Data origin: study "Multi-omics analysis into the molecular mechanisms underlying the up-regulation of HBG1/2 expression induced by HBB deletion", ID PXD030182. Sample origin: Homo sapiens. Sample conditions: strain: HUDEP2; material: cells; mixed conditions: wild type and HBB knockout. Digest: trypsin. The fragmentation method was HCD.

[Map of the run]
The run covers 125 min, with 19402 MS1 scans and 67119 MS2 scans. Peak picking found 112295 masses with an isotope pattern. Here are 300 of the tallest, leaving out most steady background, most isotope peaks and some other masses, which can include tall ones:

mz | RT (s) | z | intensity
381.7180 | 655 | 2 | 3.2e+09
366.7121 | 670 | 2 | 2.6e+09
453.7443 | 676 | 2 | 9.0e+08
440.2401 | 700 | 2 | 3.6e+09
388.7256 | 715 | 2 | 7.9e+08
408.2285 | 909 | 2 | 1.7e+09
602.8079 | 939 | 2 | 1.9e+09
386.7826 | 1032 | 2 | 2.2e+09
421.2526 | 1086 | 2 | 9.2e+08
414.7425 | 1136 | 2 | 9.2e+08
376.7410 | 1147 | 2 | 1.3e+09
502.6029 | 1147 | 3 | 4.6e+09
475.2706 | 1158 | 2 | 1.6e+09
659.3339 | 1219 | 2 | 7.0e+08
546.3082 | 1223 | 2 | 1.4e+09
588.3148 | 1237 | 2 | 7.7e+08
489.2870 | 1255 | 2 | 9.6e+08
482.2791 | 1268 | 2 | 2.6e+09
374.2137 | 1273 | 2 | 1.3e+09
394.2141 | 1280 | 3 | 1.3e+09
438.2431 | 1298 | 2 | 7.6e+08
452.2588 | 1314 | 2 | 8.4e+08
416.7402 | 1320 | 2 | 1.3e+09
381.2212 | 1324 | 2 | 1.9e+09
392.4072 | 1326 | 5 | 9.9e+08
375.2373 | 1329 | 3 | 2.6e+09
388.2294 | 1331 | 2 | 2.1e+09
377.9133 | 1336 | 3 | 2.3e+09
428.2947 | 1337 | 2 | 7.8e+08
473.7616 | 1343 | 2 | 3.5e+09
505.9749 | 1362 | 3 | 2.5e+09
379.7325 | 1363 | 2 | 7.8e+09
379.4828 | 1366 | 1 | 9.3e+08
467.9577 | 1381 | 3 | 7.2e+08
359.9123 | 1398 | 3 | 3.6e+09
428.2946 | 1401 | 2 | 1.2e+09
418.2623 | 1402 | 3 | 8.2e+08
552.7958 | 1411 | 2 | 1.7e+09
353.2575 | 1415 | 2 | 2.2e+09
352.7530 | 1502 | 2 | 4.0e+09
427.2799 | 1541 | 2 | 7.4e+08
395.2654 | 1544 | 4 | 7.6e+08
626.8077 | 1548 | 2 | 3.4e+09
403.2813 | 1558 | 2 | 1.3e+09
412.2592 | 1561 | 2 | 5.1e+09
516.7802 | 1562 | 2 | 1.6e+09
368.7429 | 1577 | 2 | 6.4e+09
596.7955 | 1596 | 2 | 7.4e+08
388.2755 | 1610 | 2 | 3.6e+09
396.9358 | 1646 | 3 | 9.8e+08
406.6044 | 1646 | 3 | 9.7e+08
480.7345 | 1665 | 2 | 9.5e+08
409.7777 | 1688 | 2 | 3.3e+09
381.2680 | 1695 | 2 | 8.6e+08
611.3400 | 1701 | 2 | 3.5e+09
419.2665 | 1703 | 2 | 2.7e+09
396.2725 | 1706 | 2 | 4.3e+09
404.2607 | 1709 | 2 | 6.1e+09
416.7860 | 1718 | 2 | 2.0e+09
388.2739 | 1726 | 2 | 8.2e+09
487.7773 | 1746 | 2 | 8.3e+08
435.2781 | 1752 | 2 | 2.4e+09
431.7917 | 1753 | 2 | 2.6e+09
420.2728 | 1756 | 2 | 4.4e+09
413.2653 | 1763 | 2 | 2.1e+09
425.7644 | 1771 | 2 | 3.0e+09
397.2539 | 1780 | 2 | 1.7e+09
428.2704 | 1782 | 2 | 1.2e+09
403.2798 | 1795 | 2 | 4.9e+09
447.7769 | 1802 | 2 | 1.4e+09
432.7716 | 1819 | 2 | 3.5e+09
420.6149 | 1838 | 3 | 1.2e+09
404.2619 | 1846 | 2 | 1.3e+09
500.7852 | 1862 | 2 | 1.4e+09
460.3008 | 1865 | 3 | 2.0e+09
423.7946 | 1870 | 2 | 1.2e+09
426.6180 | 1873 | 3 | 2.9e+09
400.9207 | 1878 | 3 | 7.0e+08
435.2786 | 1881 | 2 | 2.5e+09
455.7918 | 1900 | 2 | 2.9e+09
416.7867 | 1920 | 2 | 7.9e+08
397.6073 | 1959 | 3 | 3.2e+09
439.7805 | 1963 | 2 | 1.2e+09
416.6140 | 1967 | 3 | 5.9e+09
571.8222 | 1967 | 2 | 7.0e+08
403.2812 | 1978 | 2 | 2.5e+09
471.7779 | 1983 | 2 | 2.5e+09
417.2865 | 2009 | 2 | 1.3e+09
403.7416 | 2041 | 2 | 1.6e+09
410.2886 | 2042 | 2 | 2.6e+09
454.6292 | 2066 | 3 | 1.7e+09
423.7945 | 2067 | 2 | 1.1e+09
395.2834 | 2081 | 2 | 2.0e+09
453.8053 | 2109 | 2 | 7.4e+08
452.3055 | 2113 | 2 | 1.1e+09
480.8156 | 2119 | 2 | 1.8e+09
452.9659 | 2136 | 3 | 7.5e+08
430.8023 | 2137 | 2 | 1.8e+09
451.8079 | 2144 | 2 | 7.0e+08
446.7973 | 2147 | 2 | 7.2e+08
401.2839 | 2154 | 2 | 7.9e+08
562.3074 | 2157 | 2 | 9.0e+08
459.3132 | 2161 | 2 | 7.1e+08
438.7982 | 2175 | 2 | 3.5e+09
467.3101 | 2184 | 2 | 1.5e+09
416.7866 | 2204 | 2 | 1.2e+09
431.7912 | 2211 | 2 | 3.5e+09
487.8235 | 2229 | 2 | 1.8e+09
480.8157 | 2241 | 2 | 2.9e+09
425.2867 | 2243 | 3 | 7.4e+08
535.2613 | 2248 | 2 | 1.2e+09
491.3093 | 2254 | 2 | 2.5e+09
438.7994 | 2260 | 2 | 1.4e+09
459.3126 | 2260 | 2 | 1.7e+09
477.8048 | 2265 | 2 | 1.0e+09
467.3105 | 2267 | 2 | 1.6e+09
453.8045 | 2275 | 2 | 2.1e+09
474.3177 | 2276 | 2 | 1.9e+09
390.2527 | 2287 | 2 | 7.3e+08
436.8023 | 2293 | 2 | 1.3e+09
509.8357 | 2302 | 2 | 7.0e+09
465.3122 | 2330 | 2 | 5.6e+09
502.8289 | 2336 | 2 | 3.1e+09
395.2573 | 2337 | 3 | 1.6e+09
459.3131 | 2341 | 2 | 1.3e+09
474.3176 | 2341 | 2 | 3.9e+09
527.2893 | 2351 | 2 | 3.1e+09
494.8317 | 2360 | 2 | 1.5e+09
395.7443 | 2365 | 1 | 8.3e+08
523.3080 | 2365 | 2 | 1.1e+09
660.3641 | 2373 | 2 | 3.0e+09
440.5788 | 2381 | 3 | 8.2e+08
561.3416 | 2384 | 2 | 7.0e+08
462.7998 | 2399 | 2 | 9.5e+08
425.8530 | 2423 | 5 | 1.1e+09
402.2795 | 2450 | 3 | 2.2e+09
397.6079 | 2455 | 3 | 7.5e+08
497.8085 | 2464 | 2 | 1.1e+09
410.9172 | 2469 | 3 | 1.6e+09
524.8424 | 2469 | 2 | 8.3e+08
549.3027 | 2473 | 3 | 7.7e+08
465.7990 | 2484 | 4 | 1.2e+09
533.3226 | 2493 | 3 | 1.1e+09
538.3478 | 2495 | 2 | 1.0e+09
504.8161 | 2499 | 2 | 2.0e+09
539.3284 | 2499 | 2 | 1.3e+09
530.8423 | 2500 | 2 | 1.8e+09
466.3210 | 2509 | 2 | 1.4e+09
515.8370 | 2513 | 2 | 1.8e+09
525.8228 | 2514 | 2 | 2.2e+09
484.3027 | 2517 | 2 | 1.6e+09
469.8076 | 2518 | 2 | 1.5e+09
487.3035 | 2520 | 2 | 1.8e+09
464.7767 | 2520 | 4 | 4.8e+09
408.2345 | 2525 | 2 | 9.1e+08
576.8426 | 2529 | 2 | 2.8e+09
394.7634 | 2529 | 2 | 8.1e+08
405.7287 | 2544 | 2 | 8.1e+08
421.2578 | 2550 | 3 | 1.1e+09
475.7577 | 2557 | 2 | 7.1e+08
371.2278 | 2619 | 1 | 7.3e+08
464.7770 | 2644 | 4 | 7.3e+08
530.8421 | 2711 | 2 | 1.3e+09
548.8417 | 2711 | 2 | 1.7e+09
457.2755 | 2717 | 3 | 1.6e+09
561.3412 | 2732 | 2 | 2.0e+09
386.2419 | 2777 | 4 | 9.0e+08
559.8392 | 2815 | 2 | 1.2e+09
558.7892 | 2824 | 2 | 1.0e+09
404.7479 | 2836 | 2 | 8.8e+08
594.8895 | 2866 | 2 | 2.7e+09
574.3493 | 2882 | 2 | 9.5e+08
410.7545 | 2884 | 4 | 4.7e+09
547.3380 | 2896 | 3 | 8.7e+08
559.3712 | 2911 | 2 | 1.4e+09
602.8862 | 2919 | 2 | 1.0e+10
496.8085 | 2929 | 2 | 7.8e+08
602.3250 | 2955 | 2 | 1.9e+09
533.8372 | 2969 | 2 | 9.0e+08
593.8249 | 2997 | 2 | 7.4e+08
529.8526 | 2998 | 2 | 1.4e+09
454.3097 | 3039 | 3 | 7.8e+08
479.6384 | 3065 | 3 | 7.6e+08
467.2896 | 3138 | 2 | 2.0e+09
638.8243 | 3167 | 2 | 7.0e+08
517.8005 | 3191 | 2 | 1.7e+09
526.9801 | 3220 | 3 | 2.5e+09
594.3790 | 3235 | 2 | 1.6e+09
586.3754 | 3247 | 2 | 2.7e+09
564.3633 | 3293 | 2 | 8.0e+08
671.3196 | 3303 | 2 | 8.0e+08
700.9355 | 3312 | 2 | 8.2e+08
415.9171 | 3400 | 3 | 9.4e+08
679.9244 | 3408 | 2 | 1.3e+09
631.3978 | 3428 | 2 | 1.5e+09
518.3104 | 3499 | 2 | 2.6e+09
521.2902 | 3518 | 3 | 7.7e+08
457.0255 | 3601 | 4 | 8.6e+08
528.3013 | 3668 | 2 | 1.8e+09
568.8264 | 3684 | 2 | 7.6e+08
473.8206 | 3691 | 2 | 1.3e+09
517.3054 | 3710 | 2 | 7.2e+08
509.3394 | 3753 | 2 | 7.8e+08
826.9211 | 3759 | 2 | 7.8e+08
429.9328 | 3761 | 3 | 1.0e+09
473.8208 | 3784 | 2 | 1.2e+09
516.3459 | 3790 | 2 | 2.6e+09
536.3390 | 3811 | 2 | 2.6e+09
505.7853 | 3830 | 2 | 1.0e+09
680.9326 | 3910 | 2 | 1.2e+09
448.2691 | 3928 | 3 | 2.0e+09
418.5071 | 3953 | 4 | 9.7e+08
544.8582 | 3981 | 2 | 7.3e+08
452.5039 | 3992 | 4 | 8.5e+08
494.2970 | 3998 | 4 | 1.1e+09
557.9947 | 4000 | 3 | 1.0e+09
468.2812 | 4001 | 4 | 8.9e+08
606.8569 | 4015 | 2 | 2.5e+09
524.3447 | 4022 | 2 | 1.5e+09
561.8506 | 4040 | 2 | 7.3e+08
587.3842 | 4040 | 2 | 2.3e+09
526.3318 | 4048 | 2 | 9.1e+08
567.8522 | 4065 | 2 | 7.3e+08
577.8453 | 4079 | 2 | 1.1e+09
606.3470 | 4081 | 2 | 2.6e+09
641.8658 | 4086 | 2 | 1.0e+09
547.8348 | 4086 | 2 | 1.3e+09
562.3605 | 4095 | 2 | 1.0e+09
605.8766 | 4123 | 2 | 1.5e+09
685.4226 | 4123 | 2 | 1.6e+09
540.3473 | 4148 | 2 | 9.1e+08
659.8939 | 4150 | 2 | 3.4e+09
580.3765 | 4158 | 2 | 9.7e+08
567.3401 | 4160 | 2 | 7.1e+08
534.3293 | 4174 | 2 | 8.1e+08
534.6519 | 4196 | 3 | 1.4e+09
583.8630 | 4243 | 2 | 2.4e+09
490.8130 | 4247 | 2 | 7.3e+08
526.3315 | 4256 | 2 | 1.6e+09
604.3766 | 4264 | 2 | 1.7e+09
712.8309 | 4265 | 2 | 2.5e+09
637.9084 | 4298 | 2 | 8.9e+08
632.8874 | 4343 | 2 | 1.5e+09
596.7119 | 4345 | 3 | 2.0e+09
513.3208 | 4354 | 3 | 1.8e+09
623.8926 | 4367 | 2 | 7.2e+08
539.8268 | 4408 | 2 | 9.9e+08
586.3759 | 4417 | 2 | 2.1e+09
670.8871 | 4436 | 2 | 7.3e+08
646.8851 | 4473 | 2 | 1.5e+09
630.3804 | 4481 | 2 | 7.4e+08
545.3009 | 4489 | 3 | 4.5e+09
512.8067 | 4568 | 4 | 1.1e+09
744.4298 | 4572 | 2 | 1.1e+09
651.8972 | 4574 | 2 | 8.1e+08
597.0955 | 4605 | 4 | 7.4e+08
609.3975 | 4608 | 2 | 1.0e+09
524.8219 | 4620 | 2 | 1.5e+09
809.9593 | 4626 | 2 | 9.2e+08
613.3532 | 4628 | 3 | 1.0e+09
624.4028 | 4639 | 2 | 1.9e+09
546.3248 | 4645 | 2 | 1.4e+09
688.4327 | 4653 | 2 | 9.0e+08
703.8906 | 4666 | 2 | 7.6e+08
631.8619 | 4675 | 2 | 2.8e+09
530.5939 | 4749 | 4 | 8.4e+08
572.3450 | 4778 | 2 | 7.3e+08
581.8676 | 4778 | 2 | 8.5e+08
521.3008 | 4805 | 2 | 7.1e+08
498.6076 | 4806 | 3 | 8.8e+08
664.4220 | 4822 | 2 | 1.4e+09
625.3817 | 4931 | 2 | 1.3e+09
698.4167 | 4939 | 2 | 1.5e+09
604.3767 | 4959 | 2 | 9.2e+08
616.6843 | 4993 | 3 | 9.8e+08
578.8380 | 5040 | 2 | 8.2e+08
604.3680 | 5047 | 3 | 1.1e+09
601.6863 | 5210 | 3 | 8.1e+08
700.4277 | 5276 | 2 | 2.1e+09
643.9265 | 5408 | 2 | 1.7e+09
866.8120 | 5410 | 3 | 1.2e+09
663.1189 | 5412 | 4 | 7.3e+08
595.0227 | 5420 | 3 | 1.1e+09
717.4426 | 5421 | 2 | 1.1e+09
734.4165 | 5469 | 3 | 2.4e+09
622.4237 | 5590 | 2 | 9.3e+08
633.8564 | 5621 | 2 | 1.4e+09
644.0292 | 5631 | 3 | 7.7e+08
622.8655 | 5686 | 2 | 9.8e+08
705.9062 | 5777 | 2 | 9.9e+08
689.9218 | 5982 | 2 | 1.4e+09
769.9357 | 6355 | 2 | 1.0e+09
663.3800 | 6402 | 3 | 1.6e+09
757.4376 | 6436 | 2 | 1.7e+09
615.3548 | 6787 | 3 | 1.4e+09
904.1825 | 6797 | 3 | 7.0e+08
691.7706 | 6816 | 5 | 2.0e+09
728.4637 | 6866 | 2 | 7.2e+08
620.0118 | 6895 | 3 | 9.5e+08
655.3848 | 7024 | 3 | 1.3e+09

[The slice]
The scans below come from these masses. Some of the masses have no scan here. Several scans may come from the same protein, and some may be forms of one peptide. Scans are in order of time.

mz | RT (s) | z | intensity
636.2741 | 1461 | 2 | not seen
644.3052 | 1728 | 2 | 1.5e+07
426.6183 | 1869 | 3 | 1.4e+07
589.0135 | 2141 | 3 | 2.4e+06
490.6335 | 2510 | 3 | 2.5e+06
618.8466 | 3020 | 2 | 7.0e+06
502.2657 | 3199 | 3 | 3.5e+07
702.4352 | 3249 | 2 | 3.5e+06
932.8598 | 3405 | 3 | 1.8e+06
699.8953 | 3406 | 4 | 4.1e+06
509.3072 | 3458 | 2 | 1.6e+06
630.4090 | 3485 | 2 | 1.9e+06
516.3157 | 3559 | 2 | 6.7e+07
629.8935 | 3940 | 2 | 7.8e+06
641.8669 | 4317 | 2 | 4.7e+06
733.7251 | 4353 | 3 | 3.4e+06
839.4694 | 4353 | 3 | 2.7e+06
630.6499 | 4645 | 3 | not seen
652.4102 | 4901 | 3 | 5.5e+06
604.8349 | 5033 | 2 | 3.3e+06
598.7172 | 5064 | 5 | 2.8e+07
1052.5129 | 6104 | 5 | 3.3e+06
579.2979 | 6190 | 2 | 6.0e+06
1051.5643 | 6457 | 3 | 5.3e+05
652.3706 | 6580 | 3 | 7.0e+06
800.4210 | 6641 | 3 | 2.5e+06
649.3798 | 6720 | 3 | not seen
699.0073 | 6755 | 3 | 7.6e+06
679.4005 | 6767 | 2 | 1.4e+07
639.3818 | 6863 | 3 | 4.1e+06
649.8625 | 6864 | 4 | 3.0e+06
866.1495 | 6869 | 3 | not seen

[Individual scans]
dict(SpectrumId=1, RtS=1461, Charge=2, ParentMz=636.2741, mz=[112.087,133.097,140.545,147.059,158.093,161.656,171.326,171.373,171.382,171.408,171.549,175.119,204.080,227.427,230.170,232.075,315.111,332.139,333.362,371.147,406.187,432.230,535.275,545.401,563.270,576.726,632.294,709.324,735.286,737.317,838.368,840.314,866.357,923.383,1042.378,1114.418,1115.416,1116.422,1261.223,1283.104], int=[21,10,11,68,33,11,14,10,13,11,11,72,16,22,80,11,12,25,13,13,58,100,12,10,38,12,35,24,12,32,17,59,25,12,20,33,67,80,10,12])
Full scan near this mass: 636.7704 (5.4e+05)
Putative peptide: [+229.1629]-SDMC[+71.0371]EGC[+71.0371]R
Assignment confidence: highly likely, 90%
Matched peaks:
m/z 112.087: imm R-NH3
m/z 158.093: y1-NH3
m/z 175.119: y1
m/z 204.080: internal-GC[+71.0371]-CO
m/z 230.170: tag ion
m/z 232.075: internal-GC[+71.0371]
m/z 332.139: y2-NH3
m/z 406.187: y3
m/z 432.230: b2
m/z 535.275: a3
m/z 563.270: b3
m/z 709.324: a4
m/z 737.317: b4
m/z 838.368: a5
m/z 840.314: y6
m/z 866.357: b5
m/z 923.383: b6

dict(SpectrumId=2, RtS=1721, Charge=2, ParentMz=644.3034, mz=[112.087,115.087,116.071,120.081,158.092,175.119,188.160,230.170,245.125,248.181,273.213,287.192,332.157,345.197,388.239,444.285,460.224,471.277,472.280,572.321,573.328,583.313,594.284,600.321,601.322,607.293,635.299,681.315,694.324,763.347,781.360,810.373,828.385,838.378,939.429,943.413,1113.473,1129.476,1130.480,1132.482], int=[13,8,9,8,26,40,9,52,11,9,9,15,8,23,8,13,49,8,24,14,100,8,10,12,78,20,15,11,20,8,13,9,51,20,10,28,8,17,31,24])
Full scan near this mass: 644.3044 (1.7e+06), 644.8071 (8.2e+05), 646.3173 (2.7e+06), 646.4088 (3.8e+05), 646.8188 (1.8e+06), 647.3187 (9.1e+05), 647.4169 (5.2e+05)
Putative peptide: [+229.1629]-DDFSSGTSSR
Assignment confidence: almost certain, 99%
Matched peaks:
m/z 112.087: imm R-NH3
m/z 120.081: imm F
m/z 158.092: y1-NH3
m/z 175.119: y1
m/z 230.170: tag ion
m/z 245.125: y2-NH3
m/z 332.157: y3-NH3
m/z 345.197: b1
m/z 460.224: b2
m/z 594.284: y6
m/z 607.293: b3
m/z 635.299: p-H2O++
m/z 681.315: y7
m/z 694.324: b4
m/z 763.347: b5-H2O
m/z 781.360: b5
m/z 810.373: y8-H2O
m/z 828.385: y8
m/z 838.378: b6
m/z 939.429: b7
m/z 943.413: y9

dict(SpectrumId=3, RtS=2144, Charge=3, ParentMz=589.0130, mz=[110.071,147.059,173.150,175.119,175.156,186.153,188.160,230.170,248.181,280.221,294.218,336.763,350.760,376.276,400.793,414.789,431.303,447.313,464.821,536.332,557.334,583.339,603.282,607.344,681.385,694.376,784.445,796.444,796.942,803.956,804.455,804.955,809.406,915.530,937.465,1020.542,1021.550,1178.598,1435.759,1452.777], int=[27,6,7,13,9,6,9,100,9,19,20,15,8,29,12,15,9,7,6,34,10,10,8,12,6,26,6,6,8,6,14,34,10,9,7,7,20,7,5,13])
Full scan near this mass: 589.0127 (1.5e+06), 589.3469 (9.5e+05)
Putative peptide: [+229.1629]-K[+229.1629]IQQDSGC[+71.0371]K[+229.1629]
Assignment confidence: highly likely, 90%
Matched peaks:
m/z 230.170: tag ion
m/z 294.218: b1++
m/z 350.760: b2++
m/z 376.276: y1
m/z 414.789: b3++
m/z 536.332: b5++
m/z 583.339: p-NH3+++
m/z 607.344: y3
m/z 694.376: y4
m/z 809.406: y5
m/z 937.465: y6
m/z 1178.598: y8

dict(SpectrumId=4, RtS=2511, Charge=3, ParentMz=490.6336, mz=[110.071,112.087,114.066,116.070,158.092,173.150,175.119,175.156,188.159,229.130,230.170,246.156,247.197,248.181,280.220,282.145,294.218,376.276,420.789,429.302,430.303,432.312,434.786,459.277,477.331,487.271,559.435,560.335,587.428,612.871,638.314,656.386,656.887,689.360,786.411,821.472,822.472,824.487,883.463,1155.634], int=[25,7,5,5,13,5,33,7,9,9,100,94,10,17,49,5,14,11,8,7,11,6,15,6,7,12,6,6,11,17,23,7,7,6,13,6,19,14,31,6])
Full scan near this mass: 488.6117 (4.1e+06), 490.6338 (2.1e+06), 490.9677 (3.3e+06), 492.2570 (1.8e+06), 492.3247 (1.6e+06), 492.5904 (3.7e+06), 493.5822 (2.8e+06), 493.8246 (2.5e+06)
Putative peptide: [+229.1629]-K[+229.1629]PPSLQDAR
Assignment confidence: almost certain, 99%
Matched peaks:
m/z 112.087: imm R-NH3
m/z 158.092: y1-NH3
m/z 175.119: y1
m/z 229.130: y2-NH3
m/z 230.170: tag ion
m/z 246.156: y2
m/z 282.145: internal-PPS
m/z 294.218: b1++
m/z 434.786: b4++
m/z 559.435: a1
m/z 587.428: b1
m/z 612.871: b7++
m/z 638.314: internal-PPSLQD
m/z 689.360: y6
m/z 786.411: y7
m/z 883.463: y8

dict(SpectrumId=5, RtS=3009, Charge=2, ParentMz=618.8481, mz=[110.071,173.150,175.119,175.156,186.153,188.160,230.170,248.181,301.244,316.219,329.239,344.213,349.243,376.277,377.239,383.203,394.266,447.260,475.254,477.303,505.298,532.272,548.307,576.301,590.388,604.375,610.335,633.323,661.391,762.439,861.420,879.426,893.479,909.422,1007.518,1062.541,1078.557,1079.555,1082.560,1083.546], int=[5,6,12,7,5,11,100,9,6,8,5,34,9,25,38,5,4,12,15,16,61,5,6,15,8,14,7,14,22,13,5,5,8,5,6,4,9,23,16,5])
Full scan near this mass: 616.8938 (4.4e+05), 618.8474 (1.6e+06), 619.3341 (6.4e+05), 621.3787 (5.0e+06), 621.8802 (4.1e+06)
Putative peptide: [+229.1629]-NMTGPMK[+229.1629]
Assignment confidence: almost certain, 99%
Matched peaks:
m/z 230.170: tag ion
m/z 316.219: a1
m/z 344.213: b1
m/z 376.277: y1
m/z 447.260: a2
m/z 475.254: b2
m/z 548.307: a3
m/z 576.301: b3
m/z 604.375: y3
m/z 610.335: p-NH3++
m/z 633.323: b4
m/z 661.391: y4
m/z 762.439: y5
m/z 861.420: b6
m/z 893.479: y6

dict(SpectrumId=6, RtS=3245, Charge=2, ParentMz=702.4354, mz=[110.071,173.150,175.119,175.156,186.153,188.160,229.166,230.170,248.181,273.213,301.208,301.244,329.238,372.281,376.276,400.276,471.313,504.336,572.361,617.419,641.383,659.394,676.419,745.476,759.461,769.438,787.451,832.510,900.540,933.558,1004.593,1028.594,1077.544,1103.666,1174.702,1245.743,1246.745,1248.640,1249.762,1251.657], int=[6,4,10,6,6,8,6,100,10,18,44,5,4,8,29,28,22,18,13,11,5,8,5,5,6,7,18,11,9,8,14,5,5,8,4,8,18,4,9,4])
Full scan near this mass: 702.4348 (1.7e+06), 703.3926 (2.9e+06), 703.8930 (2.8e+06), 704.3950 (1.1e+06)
Putative peptide: [+229.1629]-AVATSQLQK[+229.1629]
Assignment confidence: almost certain, 99%
Matched peaks:
m/z 230.170: tag ion
m/z 273.213: a1
m/z 301.208: b1
m/z 372.281: a2
m/z 376.276: y1
m/z 400.276: b2
m/z 471.313: b3
m/z 504.336: y2
m/z 572.361: b4
m/z 617.419: y3
m/z 641.383: b5-H2O
m/z 659.394: b5
m/z 745.476: y4
m/z 759.461: a6
m/z 769.438: b6-H2O
m/z 787.451: b6
m/z 832.510: y5
m/z 900.540: b7
m/z 933.558: y6
m/z 1004.593: y7
m/z 1028.594: b8
m/z 1103.666: y8

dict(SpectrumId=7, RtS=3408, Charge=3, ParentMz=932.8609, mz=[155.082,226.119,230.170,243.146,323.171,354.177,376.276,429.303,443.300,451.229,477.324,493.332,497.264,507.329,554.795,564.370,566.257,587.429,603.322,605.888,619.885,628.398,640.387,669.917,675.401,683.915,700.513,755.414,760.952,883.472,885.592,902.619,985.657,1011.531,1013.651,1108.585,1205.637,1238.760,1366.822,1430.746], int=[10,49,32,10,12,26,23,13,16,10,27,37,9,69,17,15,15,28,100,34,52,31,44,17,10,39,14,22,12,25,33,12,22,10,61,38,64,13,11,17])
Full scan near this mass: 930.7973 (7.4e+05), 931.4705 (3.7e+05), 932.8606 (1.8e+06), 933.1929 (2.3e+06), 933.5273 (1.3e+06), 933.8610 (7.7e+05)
Putative peptide: [+229.1629]-K[+229.1629]IGQQPQQPGAPPQQDYTK[+229.1629]
Assignment confidence: almost certain, 99%
Matched peaks:
m/z 155.082: internal-PG
m/z 226.119: internal-QP
m/z 230.170: tag ion
m/z 323.171: internal-PPQ
m/z 354.177: internal-QQP
m/z 376.276: y1
m/z 443.300: b4++
m/z 451.229: internal-PQQP
m/z 477.324: y2
m/z 497.264: y6-H2O++
m/z 507.329: b5++
m/z 554.795: y7++
m/z 566.257: internal-PPQQD
m/z 587.429: b1
m/z 603.322: y8++
m/z 619.885: b7++
m/z 640.387: y3
m/z 675.401: b8-NH3++
m/z 683.915: b8++
m/z 700.513: b2
m/z 755.414: y4
m/z 760.952: b10++
m/z 883.472: y5
m/z 885.592: b4
m/z 985.657: a5
m/z 1011.531: y6
m/z 1013.651: b5
m/z 1108.585: y7
m/z 1205.637: y8
m/z 1238.760: b7
m/z 1366.822: b8
m/z 1430.746: y11

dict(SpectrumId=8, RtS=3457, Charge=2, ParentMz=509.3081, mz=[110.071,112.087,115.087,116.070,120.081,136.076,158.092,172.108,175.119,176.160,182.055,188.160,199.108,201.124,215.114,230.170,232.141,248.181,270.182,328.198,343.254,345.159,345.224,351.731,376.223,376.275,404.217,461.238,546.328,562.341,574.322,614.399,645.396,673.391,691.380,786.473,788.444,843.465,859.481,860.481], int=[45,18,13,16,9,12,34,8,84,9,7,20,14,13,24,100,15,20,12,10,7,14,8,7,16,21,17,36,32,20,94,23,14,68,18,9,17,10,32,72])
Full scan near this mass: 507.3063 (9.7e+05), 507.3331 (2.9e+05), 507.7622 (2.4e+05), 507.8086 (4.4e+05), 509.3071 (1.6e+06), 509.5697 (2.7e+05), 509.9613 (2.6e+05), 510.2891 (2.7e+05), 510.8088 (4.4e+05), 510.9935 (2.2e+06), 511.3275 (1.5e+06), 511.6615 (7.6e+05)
Putative peptide: [+229.1629]-C[+71.0371]GLVIGR
Assignment confidence: highly likely, 90%
Matched peaks:
m/z 112.087: imm R-NH3
m/z 158.092: y1-NH3
m/z 175.119: y1
m/z 215.114: y2-NH3
m/z 230.170: tag ion
m/z 232.141: y2
m/z 270.182: internal-GLV
m/z 328.198: y3-NH3
m/z 345.224: y3
m/z 376.223: a1
m/z 404.217: b1
m/z 461.238: b2
m/z 546.328: a3
m/z 574.322: b3
m/z 614.399: y6
m/z 645.396: a4
m/z 673.391: b4
m/z 786.473: b5

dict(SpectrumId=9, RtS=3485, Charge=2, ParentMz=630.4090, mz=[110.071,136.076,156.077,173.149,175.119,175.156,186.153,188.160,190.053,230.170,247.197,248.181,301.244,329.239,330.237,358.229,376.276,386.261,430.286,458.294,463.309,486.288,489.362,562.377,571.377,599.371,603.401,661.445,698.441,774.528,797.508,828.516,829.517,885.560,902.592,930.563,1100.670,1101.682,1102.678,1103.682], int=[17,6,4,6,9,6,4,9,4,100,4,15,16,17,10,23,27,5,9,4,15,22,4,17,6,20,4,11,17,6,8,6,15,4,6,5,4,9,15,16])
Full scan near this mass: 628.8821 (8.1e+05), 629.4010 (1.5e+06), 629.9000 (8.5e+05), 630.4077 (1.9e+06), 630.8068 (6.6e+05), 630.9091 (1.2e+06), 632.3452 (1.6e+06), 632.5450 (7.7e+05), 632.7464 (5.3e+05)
Putative peptide: [+229.1629]-QQLVVSK[+229.1629]
Assignment confidence: almost certain, 99%
Matched peaks:
m/z 230.170: tag ion
m/z 330.237: a1
m/z 358.229: b1
m/z 376.276: y1
m/z 458.294: a2
m/z 463.309: y2
m/z 486.288: b2
m/z 562.377: y3
m/z 571.377: a3
m/z 599.371: b3
m/z 661.445: y4
m/z 698.441: b4
m/z 774.528: y5
m/z 797.508: b5
m/z 885.560: y6-NH3
m/z 902.592: y6

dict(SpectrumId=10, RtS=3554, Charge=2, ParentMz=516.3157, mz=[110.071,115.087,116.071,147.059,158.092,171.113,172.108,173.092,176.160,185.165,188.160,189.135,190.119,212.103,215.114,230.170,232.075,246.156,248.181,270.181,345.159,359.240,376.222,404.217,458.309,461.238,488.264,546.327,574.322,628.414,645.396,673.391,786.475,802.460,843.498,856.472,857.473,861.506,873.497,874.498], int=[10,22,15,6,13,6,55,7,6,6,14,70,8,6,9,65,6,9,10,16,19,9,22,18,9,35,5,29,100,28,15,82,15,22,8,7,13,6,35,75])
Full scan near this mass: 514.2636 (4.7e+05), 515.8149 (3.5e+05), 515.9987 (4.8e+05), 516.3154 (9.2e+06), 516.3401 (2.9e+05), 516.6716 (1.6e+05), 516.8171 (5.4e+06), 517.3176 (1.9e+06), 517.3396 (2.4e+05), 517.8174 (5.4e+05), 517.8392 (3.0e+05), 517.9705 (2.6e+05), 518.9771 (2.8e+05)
Putative peptide: [+229.1629]-C[+71.0371]GLVIGR[+14.0157]
Assignment confidence: about even, 40%
Matched peaks:
m/z 171.113: internal-GL
m/z 172.108: y1-NH3
m/z 189.135: y1
m/z 230.170: tag ion
m/z 246.156: y2
m/z 270.181: internal-GLV
m/z 359.240: y3
m/z 376.222: a1
m/z 404.217: b1
m/z 458.309: y4
m/z 461.238: b2
m/z 546.327: a3
m/z 574.322: b3
m/z 628.414: y6
m/z 645.396: a4
m/z 673.391: b4
m/z 786.475: b5
m/z 843.498: b6

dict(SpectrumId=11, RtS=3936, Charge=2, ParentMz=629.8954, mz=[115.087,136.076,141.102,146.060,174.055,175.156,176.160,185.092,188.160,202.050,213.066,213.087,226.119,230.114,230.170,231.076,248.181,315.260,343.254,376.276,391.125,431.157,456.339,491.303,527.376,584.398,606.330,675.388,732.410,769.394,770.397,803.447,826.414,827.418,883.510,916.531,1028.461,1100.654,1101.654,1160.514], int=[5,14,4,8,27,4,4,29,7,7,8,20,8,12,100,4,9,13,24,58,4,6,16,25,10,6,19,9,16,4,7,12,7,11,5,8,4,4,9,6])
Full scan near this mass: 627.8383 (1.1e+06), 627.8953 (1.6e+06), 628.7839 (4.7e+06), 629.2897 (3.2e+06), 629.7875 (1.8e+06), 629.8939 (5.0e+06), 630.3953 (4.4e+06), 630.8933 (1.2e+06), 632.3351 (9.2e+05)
Putative peptide: [+229.1629]-LLAGPSDK[+229.1629]
Assignment confidence: almost certain, 99%
Matched peaks:
m/z 226.119: internal-AGP
m/z 230.170: tag ion
m/z 315.260: a1
m/z 343.254: b1
m/z 376.276: y1
m/z 456.339: b2
m/z 491.303: y2
m/z 527.376: b3
m/z 584.398: b4
m/z 675.388: y4
m/z 732.410: y5
m/z 803.447: y6
m/z 883.510: b7
m/z 916.531: y7

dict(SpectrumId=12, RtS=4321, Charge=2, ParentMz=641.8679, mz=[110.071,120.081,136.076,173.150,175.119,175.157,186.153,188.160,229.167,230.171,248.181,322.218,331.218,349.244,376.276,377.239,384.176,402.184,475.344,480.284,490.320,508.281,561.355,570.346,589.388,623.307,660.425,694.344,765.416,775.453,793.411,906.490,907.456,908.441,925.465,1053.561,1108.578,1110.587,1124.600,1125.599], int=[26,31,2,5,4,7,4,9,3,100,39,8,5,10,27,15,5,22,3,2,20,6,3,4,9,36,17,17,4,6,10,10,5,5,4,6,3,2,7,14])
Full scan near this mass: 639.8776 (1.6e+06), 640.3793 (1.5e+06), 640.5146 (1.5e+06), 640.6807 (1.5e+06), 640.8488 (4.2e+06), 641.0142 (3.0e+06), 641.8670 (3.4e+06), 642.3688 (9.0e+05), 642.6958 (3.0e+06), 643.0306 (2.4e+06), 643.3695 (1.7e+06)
Putative peptide: [+229.1629]-FMDAVNK[+229.1629]
Assignment confidence: almost certain, 99%
Matched peaks:
m/z 120.081: imm F
m/z 230.171: tag ion
m/z 349.244: a1
m/z 376.276: y1
m/z 377.239: b1
m/z 480.284: a2
m/z 490.320: y2
m/z 508.281: b2
m/z 589.388: y3
m/z 623.307: b3
m/z 660.425: y4
m/z 694.344: b4
m/z 765.416: a5
m/z 775.453: y5
m/z 793.411: b5
m/z 906.490: y6
m/z 907.456: b6

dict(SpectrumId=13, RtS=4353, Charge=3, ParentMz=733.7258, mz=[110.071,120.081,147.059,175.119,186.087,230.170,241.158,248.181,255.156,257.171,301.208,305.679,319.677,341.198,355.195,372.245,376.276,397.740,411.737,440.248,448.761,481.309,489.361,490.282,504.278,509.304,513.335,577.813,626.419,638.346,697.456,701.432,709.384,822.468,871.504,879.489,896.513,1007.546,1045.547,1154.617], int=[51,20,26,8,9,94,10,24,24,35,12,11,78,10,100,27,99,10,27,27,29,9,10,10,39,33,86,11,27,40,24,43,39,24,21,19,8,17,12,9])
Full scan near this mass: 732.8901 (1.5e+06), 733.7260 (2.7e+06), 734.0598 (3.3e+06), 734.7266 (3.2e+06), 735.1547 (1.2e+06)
Putative peptide: [+229.1629]-AAHEALGQFC[+71.0371]C[+71.0371]ALHK[+229.1629]
Assignment confidence: highly likely, 90%
Matched peaks:
m/z 110.071: imm H
m/z 120.081: imm F
m/z 186.087: internal-GQ
m/z 230.170: tag ion
m/z 255.156: b3++
m/z 257.171: y2++
m/z 301.208: b1
m/z 319.677: b4++
m/z 355.195: b5++
m/z 372.245: b2
m/z 376.276: y1
m/z 411.737: b6++
m/z 440.248: b7++
m/z 481.309: a3
m/z 504.278: b8++
m/z 509.304: b3
m/z 513.335: y2
m/z 577.813: b9++
m/z 626.419: y3
m/z 638.346: b4
m/z 697.456: y4
m/z 709.384: b5
m/z 822.468: b6
m/z 871.504: y5
m/z 879.489: b7
m/z 1007.546: b8
m/z 1045.547: y6
m/z 1154.617: b9

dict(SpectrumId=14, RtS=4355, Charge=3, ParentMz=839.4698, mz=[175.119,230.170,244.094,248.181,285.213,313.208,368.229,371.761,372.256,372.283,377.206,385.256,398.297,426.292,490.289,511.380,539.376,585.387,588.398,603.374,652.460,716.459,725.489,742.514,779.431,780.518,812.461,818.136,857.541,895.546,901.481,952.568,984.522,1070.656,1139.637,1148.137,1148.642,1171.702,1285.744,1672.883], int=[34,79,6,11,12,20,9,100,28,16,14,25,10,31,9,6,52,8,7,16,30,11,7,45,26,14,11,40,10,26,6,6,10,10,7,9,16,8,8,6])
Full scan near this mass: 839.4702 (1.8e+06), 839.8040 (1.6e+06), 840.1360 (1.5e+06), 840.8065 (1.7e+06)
Putative peptide: [+229.1629]-M[+15.9949]ILIQDGSQNTNVDK[+229.1629]PLR
Assignment confidence: almost certain, 99%
Matched peaks:
m/z 175.119: y1
m/z 230.170: tag ion
m/z 244.094: internal-QD
m/z 368.229: y3-NH3
m/z 371.761: y4++
m/z 377.206: b1
m/z 385.256: y3
m/z 426.292: b2-CH4SO
m/z 490.289: b2
m/z 539.376: b3-CH4SO
m/z 603.374: b3
m/z 652.460: b4-CH4SO
m/z 716.459: b4
m/z 725.489: y4-NH3
m/z 742.514: y4
m/z 779.431: y12++
m/z 780.518: b5-CH4SO
m/z 818.136: p-CH4SO+++
m/z 857.541: y5
m/z 895.546: b6-CH4SO
m/z 952.568: b7-CH4SO
m/z 1070.656: y7
m/z 1171.702: y8
m/z 1285.744: y9
m/z 1672.883: y13

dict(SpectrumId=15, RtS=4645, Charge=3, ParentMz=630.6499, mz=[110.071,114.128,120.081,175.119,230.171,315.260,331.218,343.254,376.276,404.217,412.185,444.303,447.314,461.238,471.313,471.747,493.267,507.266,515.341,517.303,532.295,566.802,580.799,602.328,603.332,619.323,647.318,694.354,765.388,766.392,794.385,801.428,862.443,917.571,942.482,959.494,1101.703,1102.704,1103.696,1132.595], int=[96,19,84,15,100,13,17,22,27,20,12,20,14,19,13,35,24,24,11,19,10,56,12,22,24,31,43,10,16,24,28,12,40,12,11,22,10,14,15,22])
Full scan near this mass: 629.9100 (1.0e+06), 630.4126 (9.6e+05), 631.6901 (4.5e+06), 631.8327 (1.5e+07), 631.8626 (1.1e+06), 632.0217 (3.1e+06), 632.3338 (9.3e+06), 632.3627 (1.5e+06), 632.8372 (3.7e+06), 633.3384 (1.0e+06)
Putative peptide: [+229.1629]-C[+71.0371]GWFHPPANEIYR
Assignment confidence: highly likely, 90%
Matched peaks:
m/z 110.071: imm H
m/z 120.081: imm F
m/z 175.119: y1
m/z 230.171: tag ion
m/z 404.217: b1
m/z 412.185: internal-PANE
m/z 461.238: b2
m/z 619.323: a3
m/z 647.318: b3
m/z 694.354: y5
m/z 765.388: y6
m/z 766.392: a4
m/z 794.385: b4
m/z 862.443: y7
m/z 959.494: y8

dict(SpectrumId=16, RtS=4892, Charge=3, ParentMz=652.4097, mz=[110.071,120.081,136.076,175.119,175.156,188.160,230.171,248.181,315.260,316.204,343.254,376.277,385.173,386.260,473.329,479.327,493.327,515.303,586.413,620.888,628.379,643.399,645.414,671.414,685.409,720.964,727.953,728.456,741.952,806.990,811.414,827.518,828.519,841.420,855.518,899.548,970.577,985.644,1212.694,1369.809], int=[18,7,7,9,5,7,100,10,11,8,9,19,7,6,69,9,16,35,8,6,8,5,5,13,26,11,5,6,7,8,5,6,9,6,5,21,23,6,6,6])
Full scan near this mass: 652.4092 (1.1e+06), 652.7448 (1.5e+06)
Putative peptide: [+229.1629]-IGDLK[+229.1629]PTGEIPK[+229.1629]
Assignment confidence: almost certain, 99%
Matched peaks:
m/z 230.171: tag ion
m/z 315.260: a1
m/z 343.254: b1
m/z 376.277: y1
m/z 385.173: internal-PTGE
m/z 473.329: y2
m/z 493.327: b5++
m/z 515.303: b3
m/z 586.413: y3
m/z 620.888: b8++
m/z 643.399: internal-GDLK[+229.1629]
m/z 685.409: b9++
m/z 720.964: y9++
m/z 741.952: b10++
m/z 806.990: y11++
m/z 855.518: y6-H2O
m/z 970.577: y7
m/z 985.644: b5
m/z 1369.809: b9

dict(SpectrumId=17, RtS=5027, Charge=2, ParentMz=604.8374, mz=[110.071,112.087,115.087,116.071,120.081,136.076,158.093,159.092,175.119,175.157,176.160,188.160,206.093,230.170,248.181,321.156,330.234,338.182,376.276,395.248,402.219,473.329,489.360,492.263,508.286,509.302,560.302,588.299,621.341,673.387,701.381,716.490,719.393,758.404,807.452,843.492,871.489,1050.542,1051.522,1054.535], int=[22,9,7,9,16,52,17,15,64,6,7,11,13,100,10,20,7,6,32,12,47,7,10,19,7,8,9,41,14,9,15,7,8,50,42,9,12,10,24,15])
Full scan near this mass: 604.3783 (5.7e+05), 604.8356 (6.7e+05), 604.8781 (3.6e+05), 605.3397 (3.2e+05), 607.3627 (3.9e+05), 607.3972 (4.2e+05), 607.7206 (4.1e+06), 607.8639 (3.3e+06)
Putative peptide: [+229.1629]-GDWIGLYR
Assignment confidence: highly likely, 85%
Runners-up: [+229.1629]-GDWLGLYR - less likely, 15%
The I/L forms fit the peaks equally well.
Matched peaks (top candidate):
m/z 112.087: imm R-NH3
m/z 136.076: imm Y
m/z 158.093: y1-NH3
m/z 159.092: imm W
m/z 175.119: y1
m/z 230.170: tag ion
m/z 321.156: y2-NH3
m/z 338.182: y2
m/z 402.219: b2
m/z 508.286: y4
m/z 560.302: a3
m/z 588.299: b3
m/z 673.387: a4
m/z 701.381: b4
m/z 758.404: b5
m/z 807.452: y6
m/z 843.492: a6
m/z 871.489: b6

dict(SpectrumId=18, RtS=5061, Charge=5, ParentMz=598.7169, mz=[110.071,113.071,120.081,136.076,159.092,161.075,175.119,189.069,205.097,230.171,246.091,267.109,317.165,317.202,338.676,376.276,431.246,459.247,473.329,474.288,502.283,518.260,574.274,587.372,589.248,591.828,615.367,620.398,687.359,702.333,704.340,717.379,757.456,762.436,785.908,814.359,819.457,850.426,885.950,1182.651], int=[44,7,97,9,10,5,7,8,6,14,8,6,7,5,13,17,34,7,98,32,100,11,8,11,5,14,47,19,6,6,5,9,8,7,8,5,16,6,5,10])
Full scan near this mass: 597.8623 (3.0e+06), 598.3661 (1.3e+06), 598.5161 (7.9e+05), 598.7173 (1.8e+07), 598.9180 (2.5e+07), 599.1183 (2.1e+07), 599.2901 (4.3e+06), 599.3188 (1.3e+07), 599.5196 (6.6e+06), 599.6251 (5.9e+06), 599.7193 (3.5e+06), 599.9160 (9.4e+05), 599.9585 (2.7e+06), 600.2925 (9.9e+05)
Putative peptide: [+229.1629]-SNAIFGMGVLAEHGGHPAQEHFPK[+229.1629]
Assignment confidence: almost certain, 99%
Matched peaks:
m/z 110.071: imm H
m/z 120.081: imm F
m/z 161.075: internal-GM-CO
m/z 189.069: internal-GM
m/z 205.097: internal-FG
m/z 230.171: tag ion
m/z 246.091: internal-GMG
m/z 267.109: internal-EH
m/z 317.202: b1
m/z 376.276: y1
m/z 431.246: b2
m/z 473.329: y2
m/z 474.288: a3
m/z 502.283: b3
m/z 587.372: a4
m/z 591.828: y8++
m/z 615.367: b4
m/z 620.398: y3
m/z 717.379: y11++
m/z 757.456: y4
m/z 762.436: b5
m/z 785.908: y12++
m/z 819.457: b6
m/z 850.426: y13++
m/z 885.950: y14++
m/z 1182.651: y8

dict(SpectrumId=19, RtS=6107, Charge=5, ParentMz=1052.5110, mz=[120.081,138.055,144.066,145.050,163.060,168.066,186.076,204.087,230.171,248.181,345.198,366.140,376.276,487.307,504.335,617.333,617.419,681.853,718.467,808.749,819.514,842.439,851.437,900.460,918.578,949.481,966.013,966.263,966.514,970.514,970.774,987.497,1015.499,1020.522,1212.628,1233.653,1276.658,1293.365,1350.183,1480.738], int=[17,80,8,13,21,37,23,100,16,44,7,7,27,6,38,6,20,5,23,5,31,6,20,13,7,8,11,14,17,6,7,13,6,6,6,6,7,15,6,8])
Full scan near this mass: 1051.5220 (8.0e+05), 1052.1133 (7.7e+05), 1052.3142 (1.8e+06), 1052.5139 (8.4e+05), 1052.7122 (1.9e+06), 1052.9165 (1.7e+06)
Putative peptide: no peptide assigned

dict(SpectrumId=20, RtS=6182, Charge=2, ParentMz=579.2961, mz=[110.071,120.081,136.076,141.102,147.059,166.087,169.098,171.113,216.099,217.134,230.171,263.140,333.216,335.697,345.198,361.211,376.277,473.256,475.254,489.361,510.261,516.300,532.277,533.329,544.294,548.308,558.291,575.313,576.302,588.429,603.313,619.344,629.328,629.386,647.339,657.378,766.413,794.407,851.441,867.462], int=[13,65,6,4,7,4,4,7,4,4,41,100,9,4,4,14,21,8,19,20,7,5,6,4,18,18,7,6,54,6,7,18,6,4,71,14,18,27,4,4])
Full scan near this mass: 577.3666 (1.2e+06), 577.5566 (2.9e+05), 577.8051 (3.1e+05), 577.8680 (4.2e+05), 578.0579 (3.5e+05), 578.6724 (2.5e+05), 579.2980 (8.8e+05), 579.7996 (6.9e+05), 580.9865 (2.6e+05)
Putative peptide: [+229.1629]-MNTAFTPF
Assignment confidence: almost certain, 99%
Matched peaks:
m/z 120.081: imm F
m/z 166.087: y1
m/z 216.099: internal-NT
m/z 230.171: tag ion
m/z 263.140: y2
m/z 333.216: a1
m/z 361.211: b1
m/z 475.254: b2
m/z 548.308: a3
m/z 558.291: b3-H2O
m/z 576.302: b3
m/z 619.344: a4
m/z 629.328: b4-H2O
m/z 647.339: b4
m/z 766.413: a5
m/z 794.407: b5

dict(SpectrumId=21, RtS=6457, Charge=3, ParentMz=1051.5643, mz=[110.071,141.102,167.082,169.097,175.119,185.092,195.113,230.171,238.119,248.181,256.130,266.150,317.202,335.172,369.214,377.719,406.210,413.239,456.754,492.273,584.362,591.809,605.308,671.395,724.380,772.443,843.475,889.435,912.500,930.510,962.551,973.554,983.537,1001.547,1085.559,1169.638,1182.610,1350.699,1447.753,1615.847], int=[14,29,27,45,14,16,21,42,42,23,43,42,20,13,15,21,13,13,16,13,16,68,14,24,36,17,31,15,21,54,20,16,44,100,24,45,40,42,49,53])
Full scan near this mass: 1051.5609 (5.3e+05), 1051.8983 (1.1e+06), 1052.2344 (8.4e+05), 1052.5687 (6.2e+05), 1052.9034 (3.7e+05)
Putative peptide: [+229.1629]-SPLGSTASAPAPSALPAPPAPPVFHGMLER
Assignment confidence: almost certain, 99%
Matched peaks:
m/z 110.071: imm H
m/z 141.102: internal-AP-CO
m/z 167.082: internal-PS-H2O
m/z 169.097: internal-AP
m/z 175.119: y1
m/z 185.092: internal-PS
m/z 195.113: internal-PP
m/z 230.171: tag ion
m/z 238.119: internal-SAP-H2O
m/z 256.130: internal-SAP
m/z 266.150: internal-PAP
m/z 317.202: b1
m/z 369.214: internal-PSAL
m/z 584.362: b4
m/z 591.809: y10++
m/z 605.308: y5
m/z 671.395: b5
m/z 724.380: y13++
m/z 772.443: b6
m/z 843.475: b7
m/z 889.435: y7
m/z 912.500: b8-H2O
m/z 930.510: b8
m/z 973.554: a9
m/z 983.537: b9-H2O
m/z 1001.547: b9
m/z 1085.559: y9
m/z 1169.638: b11
m/z 1182.610: y10
m/z 1350.699: y12
m/z 1447.753: y13
m/z 1615.847: y15

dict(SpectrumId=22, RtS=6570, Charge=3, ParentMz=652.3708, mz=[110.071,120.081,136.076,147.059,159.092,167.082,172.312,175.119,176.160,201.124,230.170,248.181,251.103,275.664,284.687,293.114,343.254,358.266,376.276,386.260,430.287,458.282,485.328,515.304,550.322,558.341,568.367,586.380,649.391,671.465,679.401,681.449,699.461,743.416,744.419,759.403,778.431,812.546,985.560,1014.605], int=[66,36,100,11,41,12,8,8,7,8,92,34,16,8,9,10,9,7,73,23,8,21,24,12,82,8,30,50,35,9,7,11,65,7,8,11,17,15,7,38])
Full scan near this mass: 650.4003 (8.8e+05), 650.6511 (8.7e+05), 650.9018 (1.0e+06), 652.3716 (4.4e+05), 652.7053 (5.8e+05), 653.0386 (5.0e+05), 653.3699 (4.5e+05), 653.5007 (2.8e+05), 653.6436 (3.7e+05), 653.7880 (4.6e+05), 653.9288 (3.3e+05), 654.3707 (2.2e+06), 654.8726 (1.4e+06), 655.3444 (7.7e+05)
Putative peptide: [+229.1629]-GVVTLLSDYEVC[+71.0371]K[+229.1629]
Assignment confidence: highly likely, 90%
Matched peaks:
m/z 136.076: imm Y
m/z 201.124: internal-VT
m/z 230.170: tag ion
m/z 275.664: y2++
m/z 293.114: internal-YE
m/z 358.266: a2
m/z 376.276: y1
m/z 386.260: b2
m/z 485.328: b3
m/z 550.322: y2
m/z 568.367: b4-H2O
m/z 586.380: b4
m/z 649.391: y3
m/z 671.465: a5
m/z 681.449: b5-H2O
m/z 699.461: b5
m/z 778.431: y4
m/z 812.546: b6
m/z 1014.605: b8

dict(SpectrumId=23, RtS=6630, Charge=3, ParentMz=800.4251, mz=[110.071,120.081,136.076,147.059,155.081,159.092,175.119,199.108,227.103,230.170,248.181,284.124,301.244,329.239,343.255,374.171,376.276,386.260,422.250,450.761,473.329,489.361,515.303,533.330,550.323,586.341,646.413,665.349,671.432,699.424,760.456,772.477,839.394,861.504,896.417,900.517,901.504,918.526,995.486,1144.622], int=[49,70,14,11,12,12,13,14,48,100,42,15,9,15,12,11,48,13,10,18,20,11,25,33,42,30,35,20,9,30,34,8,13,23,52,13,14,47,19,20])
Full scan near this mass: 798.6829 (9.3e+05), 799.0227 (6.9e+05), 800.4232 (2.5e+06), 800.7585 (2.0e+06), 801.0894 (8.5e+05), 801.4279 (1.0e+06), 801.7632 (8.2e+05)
Putative peptide: [+229.1629]-GVFINTGPEFLVGC[+71.0371]DC[+71.0371]K[+229.1629]
Assignment confidence: highly likely, 90%
Matched peaks:
m/z 120.081: imm F
m/z 155.081: internal-GP
m/z 199.108: internal-PE-CO
m/z 227.103: internal-PE
m/z 230.170: tag ion
m/z 284.124: internal-GPE
m/z 374.171: internal-PEF
m/z 376.276: y1
m/z 386.260: b2
m/z 533.330: b3
m/z 550.323: y2
m/z 646.413: b4
m/z 665.349: y3
m/z 760.456: b5
m/z 839.394: y4
m/z 861.504: b6
m/z 896.417: y5
m/z 900.517: b7-H2O
m/z 901.504: b7-NH3
m/z 918.526: b7
m/z 995.486: y6
m/z 1144.622: b9

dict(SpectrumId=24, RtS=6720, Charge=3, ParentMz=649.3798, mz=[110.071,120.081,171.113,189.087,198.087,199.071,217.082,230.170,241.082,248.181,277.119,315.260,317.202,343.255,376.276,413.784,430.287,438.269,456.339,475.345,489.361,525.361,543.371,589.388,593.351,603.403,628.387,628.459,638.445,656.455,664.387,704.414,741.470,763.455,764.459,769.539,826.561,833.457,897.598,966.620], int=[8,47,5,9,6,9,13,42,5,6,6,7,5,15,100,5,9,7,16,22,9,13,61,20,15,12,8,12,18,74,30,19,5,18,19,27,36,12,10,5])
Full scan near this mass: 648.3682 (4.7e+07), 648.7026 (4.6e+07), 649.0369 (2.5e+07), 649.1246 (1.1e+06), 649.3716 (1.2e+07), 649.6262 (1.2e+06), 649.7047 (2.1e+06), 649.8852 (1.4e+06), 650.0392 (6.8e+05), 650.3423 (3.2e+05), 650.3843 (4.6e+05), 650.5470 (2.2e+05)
Putative peptide: [+229.1629]-LLSILGASEEDNVK[+229.1629]
Assignment confidence: almost certain, 99%
Matched peaks:
m/z 171.113: internal-LG
m/z 189.087: internal-SE-CO
m/z 199.071: internal-SE-H2O
m/z 217.082: internal-SE
m/z 230.170: tag ion
m/z 315.260: a1
m/z 343.255: b1
m/z 376.276: y1
m/z 456.339: b2
m/z 475.345: y2
m/z 525.361: b3-H2O
m/z 543.371: b3
m/z 589.388: y3
m/z 628.459: a4
m/z 638.445: b4-H2O
m/z 656.455: b4
m/z 704.414: y4
m/z 769.539: b5
m/z 826.561: b6
m/z 833.457: y5
m/z 897.598: b7
m/z 966.620: b8-H2O
Likely co-fragmented peptide: [+229.1629]-SIYAVFESDVNLK[+229.1629] [z=3] - b2 430.287, y2 489.361, b3 593.351, y3 603.403, b4 664.387, b5 763.455

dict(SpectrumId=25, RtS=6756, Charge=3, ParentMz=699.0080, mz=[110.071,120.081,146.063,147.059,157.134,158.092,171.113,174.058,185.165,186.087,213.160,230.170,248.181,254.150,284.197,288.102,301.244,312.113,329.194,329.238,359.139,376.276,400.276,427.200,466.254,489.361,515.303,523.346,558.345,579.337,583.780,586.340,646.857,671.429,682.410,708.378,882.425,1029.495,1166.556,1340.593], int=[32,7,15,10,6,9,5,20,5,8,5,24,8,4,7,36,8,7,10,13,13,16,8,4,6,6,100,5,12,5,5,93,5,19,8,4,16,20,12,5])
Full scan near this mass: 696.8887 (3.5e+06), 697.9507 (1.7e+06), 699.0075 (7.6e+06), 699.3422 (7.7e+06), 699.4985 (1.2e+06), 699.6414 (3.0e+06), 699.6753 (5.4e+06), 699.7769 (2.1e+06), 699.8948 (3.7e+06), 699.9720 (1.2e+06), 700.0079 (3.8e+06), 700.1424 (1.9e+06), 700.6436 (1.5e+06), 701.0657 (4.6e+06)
Putative peptide: [+42.0106]-MNAIVALC[+71.0371]HFC[+71.0371]ELHGPR
Assignment confidence: highly likely, 90%
Matched peaks:
m/z 110.071: imm H
m/z 120.081: imm F
m/z 146.063: a1
m/z 158.092: y1-NH3
m/z 174.058: b1
m/z 284.197: internal-AIV
m/z 288.102: b2
m/z 329.194: y3
m/z 359.139: b3
m/z 466.254: y4
m/z 579.337: y5
m/z 583.780: y9++
m/z 708.378: y6
m/z 882.425: y7
m/z 1029.495: y8
m/z 1166.556: y9
m/z 1340.593: y10

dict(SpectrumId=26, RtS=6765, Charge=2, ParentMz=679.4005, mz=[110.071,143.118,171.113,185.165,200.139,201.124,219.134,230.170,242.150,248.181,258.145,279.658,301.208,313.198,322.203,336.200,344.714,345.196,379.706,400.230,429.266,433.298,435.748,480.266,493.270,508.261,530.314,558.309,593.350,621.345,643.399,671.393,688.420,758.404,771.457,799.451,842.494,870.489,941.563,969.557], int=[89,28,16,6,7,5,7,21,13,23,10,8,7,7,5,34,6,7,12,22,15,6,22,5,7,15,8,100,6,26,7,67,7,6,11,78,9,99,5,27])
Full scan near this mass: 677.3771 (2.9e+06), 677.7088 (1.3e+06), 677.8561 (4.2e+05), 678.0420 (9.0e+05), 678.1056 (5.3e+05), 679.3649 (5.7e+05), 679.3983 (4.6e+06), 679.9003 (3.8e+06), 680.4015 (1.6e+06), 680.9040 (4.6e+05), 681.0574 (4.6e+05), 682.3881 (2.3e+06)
Putative peptide: [+229.1629]-AQELQAVLGLS
Assignment confidence: almost certain, 99%
Matched peaks:
m/z 143.118: internal-AV-CO
m/z 171.113: internal-AV
m/z 201.124: y2-H2O
m/z 219.134: y2
m/z 230.170: tag ion
m/z 242.150: internal-LQ
m/z 258.145: y3-H2O
m/z 301.208: b1
m/z 429.266: b2
m/z 530.314: a3
m/z 558.309: b3
m/z 643.399: a4
m/z 671.393: b4
m/z 771.457: a5
m/z 799.451: b5
m/z 842.494: a6
m/z 870.489: b6
m/z 941.563: a7
m/z 969.557: b7

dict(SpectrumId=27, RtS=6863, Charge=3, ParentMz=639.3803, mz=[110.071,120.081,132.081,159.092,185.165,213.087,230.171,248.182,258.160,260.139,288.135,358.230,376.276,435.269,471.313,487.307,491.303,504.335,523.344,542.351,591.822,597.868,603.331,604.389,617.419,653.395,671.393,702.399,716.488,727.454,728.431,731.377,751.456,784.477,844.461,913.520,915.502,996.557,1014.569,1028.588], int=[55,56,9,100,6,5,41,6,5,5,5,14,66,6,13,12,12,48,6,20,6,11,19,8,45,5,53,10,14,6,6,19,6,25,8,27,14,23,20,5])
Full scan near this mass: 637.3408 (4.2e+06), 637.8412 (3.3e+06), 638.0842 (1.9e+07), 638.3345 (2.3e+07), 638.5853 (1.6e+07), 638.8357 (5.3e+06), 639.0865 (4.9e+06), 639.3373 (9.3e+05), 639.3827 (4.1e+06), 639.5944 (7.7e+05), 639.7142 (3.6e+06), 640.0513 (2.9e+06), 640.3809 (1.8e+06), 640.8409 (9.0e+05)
Putative peptide: [+229.1629]-QLAELETWVIQK[+229.1629]
Assignment confidence: almost certain, 99%
Matched peaks:
m/z 159.092: imm W
m/z 230.171: tag ion
m/z 260.139: internal-TW-CO
m/z 288.135: internal-TW
m/z 358.230: b1
m/z 376.276: y1
m/z 471.313: b2
m/z 487.307: y2-NH3
m/z 504.335: y2
m/z 542.351: b3
m/z 617.419: y3
m/z 671.393: b4
m/z 716.488: y4
m/z 784.477: b5
m/z 913.520: b6
m/z 996.557: b7-H2O
m/z 1014.569: b7

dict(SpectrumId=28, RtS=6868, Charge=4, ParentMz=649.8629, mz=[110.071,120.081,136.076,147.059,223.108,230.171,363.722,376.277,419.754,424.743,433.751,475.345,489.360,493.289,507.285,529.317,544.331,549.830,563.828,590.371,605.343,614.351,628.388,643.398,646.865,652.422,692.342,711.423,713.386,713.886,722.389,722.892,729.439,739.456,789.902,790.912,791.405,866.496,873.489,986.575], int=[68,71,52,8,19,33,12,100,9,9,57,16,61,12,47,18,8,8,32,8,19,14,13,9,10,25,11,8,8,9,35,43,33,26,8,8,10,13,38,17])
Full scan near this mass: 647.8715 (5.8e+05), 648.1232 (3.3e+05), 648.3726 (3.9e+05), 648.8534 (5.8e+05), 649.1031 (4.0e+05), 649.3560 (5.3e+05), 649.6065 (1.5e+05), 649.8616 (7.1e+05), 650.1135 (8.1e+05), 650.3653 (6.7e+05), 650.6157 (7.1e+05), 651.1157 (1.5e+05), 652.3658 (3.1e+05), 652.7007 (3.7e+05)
Putative peptide: [+229.1629]-GELVTHFLTTDVDSLSYLK[+229.1629]
Assignment confidence: almost certain, 99%
Matched peaks:
m/z 110.071: imm H
m/z 120.081: imm F
m/z 136.076: imm Y
m/z 230.171: tag ion
m/z 376.277: y1
m/z 424.743: b6-H2O++
m/z 433.751: b6++
m/z 489.360: y2
m/z 507.285: b7++
m/z 529.317: b3
m/z 563.828: b8++
m/z 605.343: b9-H2O++
m/z 614.351: b9++
m/z 628.388: b4
m/z 652.422: y3
m/z 711.423: b5-H2O
m/z 713.386: b11-H2O++
m/z 713.886: b11-H2O++ isotope
m/z 722.389: b11++
m/z 722.892: b11++ isotope
m/z 729.439: b5
m/z 739.456: y4
m/z 866.496: b6

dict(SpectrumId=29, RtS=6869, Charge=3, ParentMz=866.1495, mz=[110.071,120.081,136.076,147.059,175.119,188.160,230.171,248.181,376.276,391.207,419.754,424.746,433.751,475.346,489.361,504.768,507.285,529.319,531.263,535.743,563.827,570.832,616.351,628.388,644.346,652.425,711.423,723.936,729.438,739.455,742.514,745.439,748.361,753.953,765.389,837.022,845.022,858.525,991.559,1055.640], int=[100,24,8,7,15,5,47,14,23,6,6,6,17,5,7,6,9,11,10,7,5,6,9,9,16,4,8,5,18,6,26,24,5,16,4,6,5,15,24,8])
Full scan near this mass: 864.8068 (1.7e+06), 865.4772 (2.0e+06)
The same neutral mass as scan 28, at another charge and at about the same time. The peaks in common include that scan's b5, b6++, b7++, b8++, y1, y2, y3 and y4.
Putative peptide: [+229.1629]-GELVTHFLTTDVDSLSYLK[+229.1629]
Assignment confidence: almost certain, 99%
Matched peaks:
m/z 110.071: imm H
m/z 120.081: imm F
m/z 136.076: imm Y
m/z 230.171: tag ion
m/z 376.276: y1
m/z 424.746: b6-H2O++
m/z 433.751: b6++
m/z 489.361: y2
m/z 507.285: b7++
m/z 529.319: b3
m/z 563.827: b8++
m/z 628.388: b4
m/z 652.425: y3
m/z 711.423: b5-H2O
m/z 729.438: b5
m/z 739.455: y4

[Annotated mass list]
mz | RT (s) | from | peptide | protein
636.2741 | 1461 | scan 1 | [+229.1629]-SDMC[+71.0371]EGC[+71.0371]R | FLCN
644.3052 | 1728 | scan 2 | [+229.1629]-DDFSSGTSSR | GPD2
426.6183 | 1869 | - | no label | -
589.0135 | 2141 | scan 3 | [+229.1629]-K[+229.1629]IQQDSGC[+71.0371]K[+229.1629] | KHSRP
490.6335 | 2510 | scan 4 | [+229.1629]-K[+229.1629]PPSLQDAR | RASSF1
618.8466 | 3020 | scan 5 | [+229.1629]-NMTGPMK[+229.1629] | SETDB1
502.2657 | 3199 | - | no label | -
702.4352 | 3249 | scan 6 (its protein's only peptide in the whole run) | [+229.1629]-AVATSQLQK[+229.1629] | SHPRH (rests on one peptide)
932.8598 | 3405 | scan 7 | [+229.1629]-K[+229.1629]IGQQPQQPGAPPQQDYTK[+229.1629] | KHSRP
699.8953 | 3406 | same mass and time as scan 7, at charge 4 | [+229.1629]-K[+229.1629]IGQQPQQPGAPPQQDYTK[+229.1629] | KHSRP
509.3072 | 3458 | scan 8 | [+229.1629]-C[+71.0371]GLVIGR | KHSRP
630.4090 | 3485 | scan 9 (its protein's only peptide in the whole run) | [+229.1629]-QQLVVSK[+229.1629] | KLHL9 (or a close relative) (rests on one peptide)
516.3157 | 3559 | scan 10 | [+229.1629]-C[+71.0371]GLVIGR[+14.0157] (only a guess) | KHSRP, if the peptide is right
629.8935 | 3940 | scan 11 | [+229.1629]-LLAGPSDK[+229.1629] | RASSF1
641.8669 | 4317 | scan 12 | [+229.1629]-FMDAVNK[+229.1629] | SETDB1
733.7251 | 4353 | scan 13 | [+229.1629]-AAHEALGQFC[+71.0371]C[+71.0371]ALHK[+229.1629] | IPO4
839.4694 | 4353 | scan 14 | [+229.1629]-M[+15.9949]ILIQDGSQNTNVDK[+229.1629]PLR | KHSRP
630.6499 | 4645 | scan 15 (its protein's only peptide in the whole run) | [+229.1629]-C[+71.0371]GWFHPPANEIYR | KAT6A (or a close relative) (rests on one peptide)
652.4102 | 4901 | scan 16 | [+229.1629]-IGDLK[+229.1629]PTGEIPK[+229.1629] | DENND6A
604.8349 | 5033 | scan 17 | [+229.1629]-GDWIGLYR | DENND6A (or a close relative)
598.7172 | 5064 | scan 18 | [+229.1629]-SNAIFGMGVLAEHGGHPAQEHFPK[+229.1629] | IPO4
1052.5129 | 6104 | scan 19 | no label | -
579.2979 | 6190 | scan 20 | [+229.1629]-MNTAFTPF | FLCN
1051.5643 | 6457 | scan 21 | [+229.1629]-SPLGSTASAPAPSALPAPPAPPVFHGMLER | SETDB1
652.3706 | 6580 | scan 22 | [+229.1629]-GVVTLLSDYEVC[+71.0371]K[+229.1629] | MRTO4
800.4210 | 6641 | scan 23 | [+229.1629]-GVFINTGPEFLVGC[+71.0371]DC[+71.0371]K[+229.1629] | SETDB1
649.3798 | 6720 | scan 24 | [+229.1629]-LLSILGASEEDNVK[+229.1629] | FLCN
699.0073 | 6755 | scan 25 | [+42.0106]-MNAIVALC[+71.0371]HFC[+71.0371]ELHGPR | FLCN
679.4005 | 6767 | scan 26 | [+229.1629]-AQELQAVLGLS | IPO4
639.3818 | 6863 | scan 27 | [+229.1629]-QLAELETWVIQK[+229.1629] | SETDB1
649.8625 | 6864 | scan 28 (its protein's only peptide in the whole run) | [+229.1629]-GELVTHFLTTDVDSLSYLK[+229.1629] | TANGO2 (rests on one peptide)
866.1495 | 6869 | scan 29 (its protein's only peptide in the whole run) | [+229.1629]-GELVTHFLTTDVDSLSYLK[+229.1629] | TANGO2 (rests on one peptide)

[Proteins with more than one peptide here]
- Scans 1, 20, 24 and 25: 4 peptides of Folliculin (FLCN, Q8NFG4). These scans cover residues 1-17, 79-86, 222-229 and 535-548 of its 579 residues.
- Scans 3, 7, 8 and 14: 4 peptides of Far upstream element-binding protein 2 (KHSRP, Q92945). These scans cover residues 169-177, 267-284, 436-442 and 628-646 of its 711 residues. Scan 10 may belong here too.
- Scans 4 and 11: 2 peptides of Ras association domain-containing protein 1 (RASSF1, Q9NS23). These scans cover residues 185-193 and 274-281 of its 344 residues.
- Scans 5, 12, 21, 23 and 27: 5 peptides of Histone-lysine N-methyltransferase SETDB1 (SETDB1, Q15047). These scans cover residues 60-71, 167-173, 528-557, 716-732 and 1150-1156 of its 1291 residues.
- Scans 13, 18 and 26: 3 peptides of Importin-4 (IPO4, Q8TEX9). These scans cover residues 716-730, 917-940 and 1071-1081 of its 1081 residues.
- Scans 16 and 17: 2 peptides of Protein DENND6A (DENND6A, Q8IWF6). These scans cover residues 371-382 and 499-506 of its 608 residues. 1 of the peptides could also come from a close relative.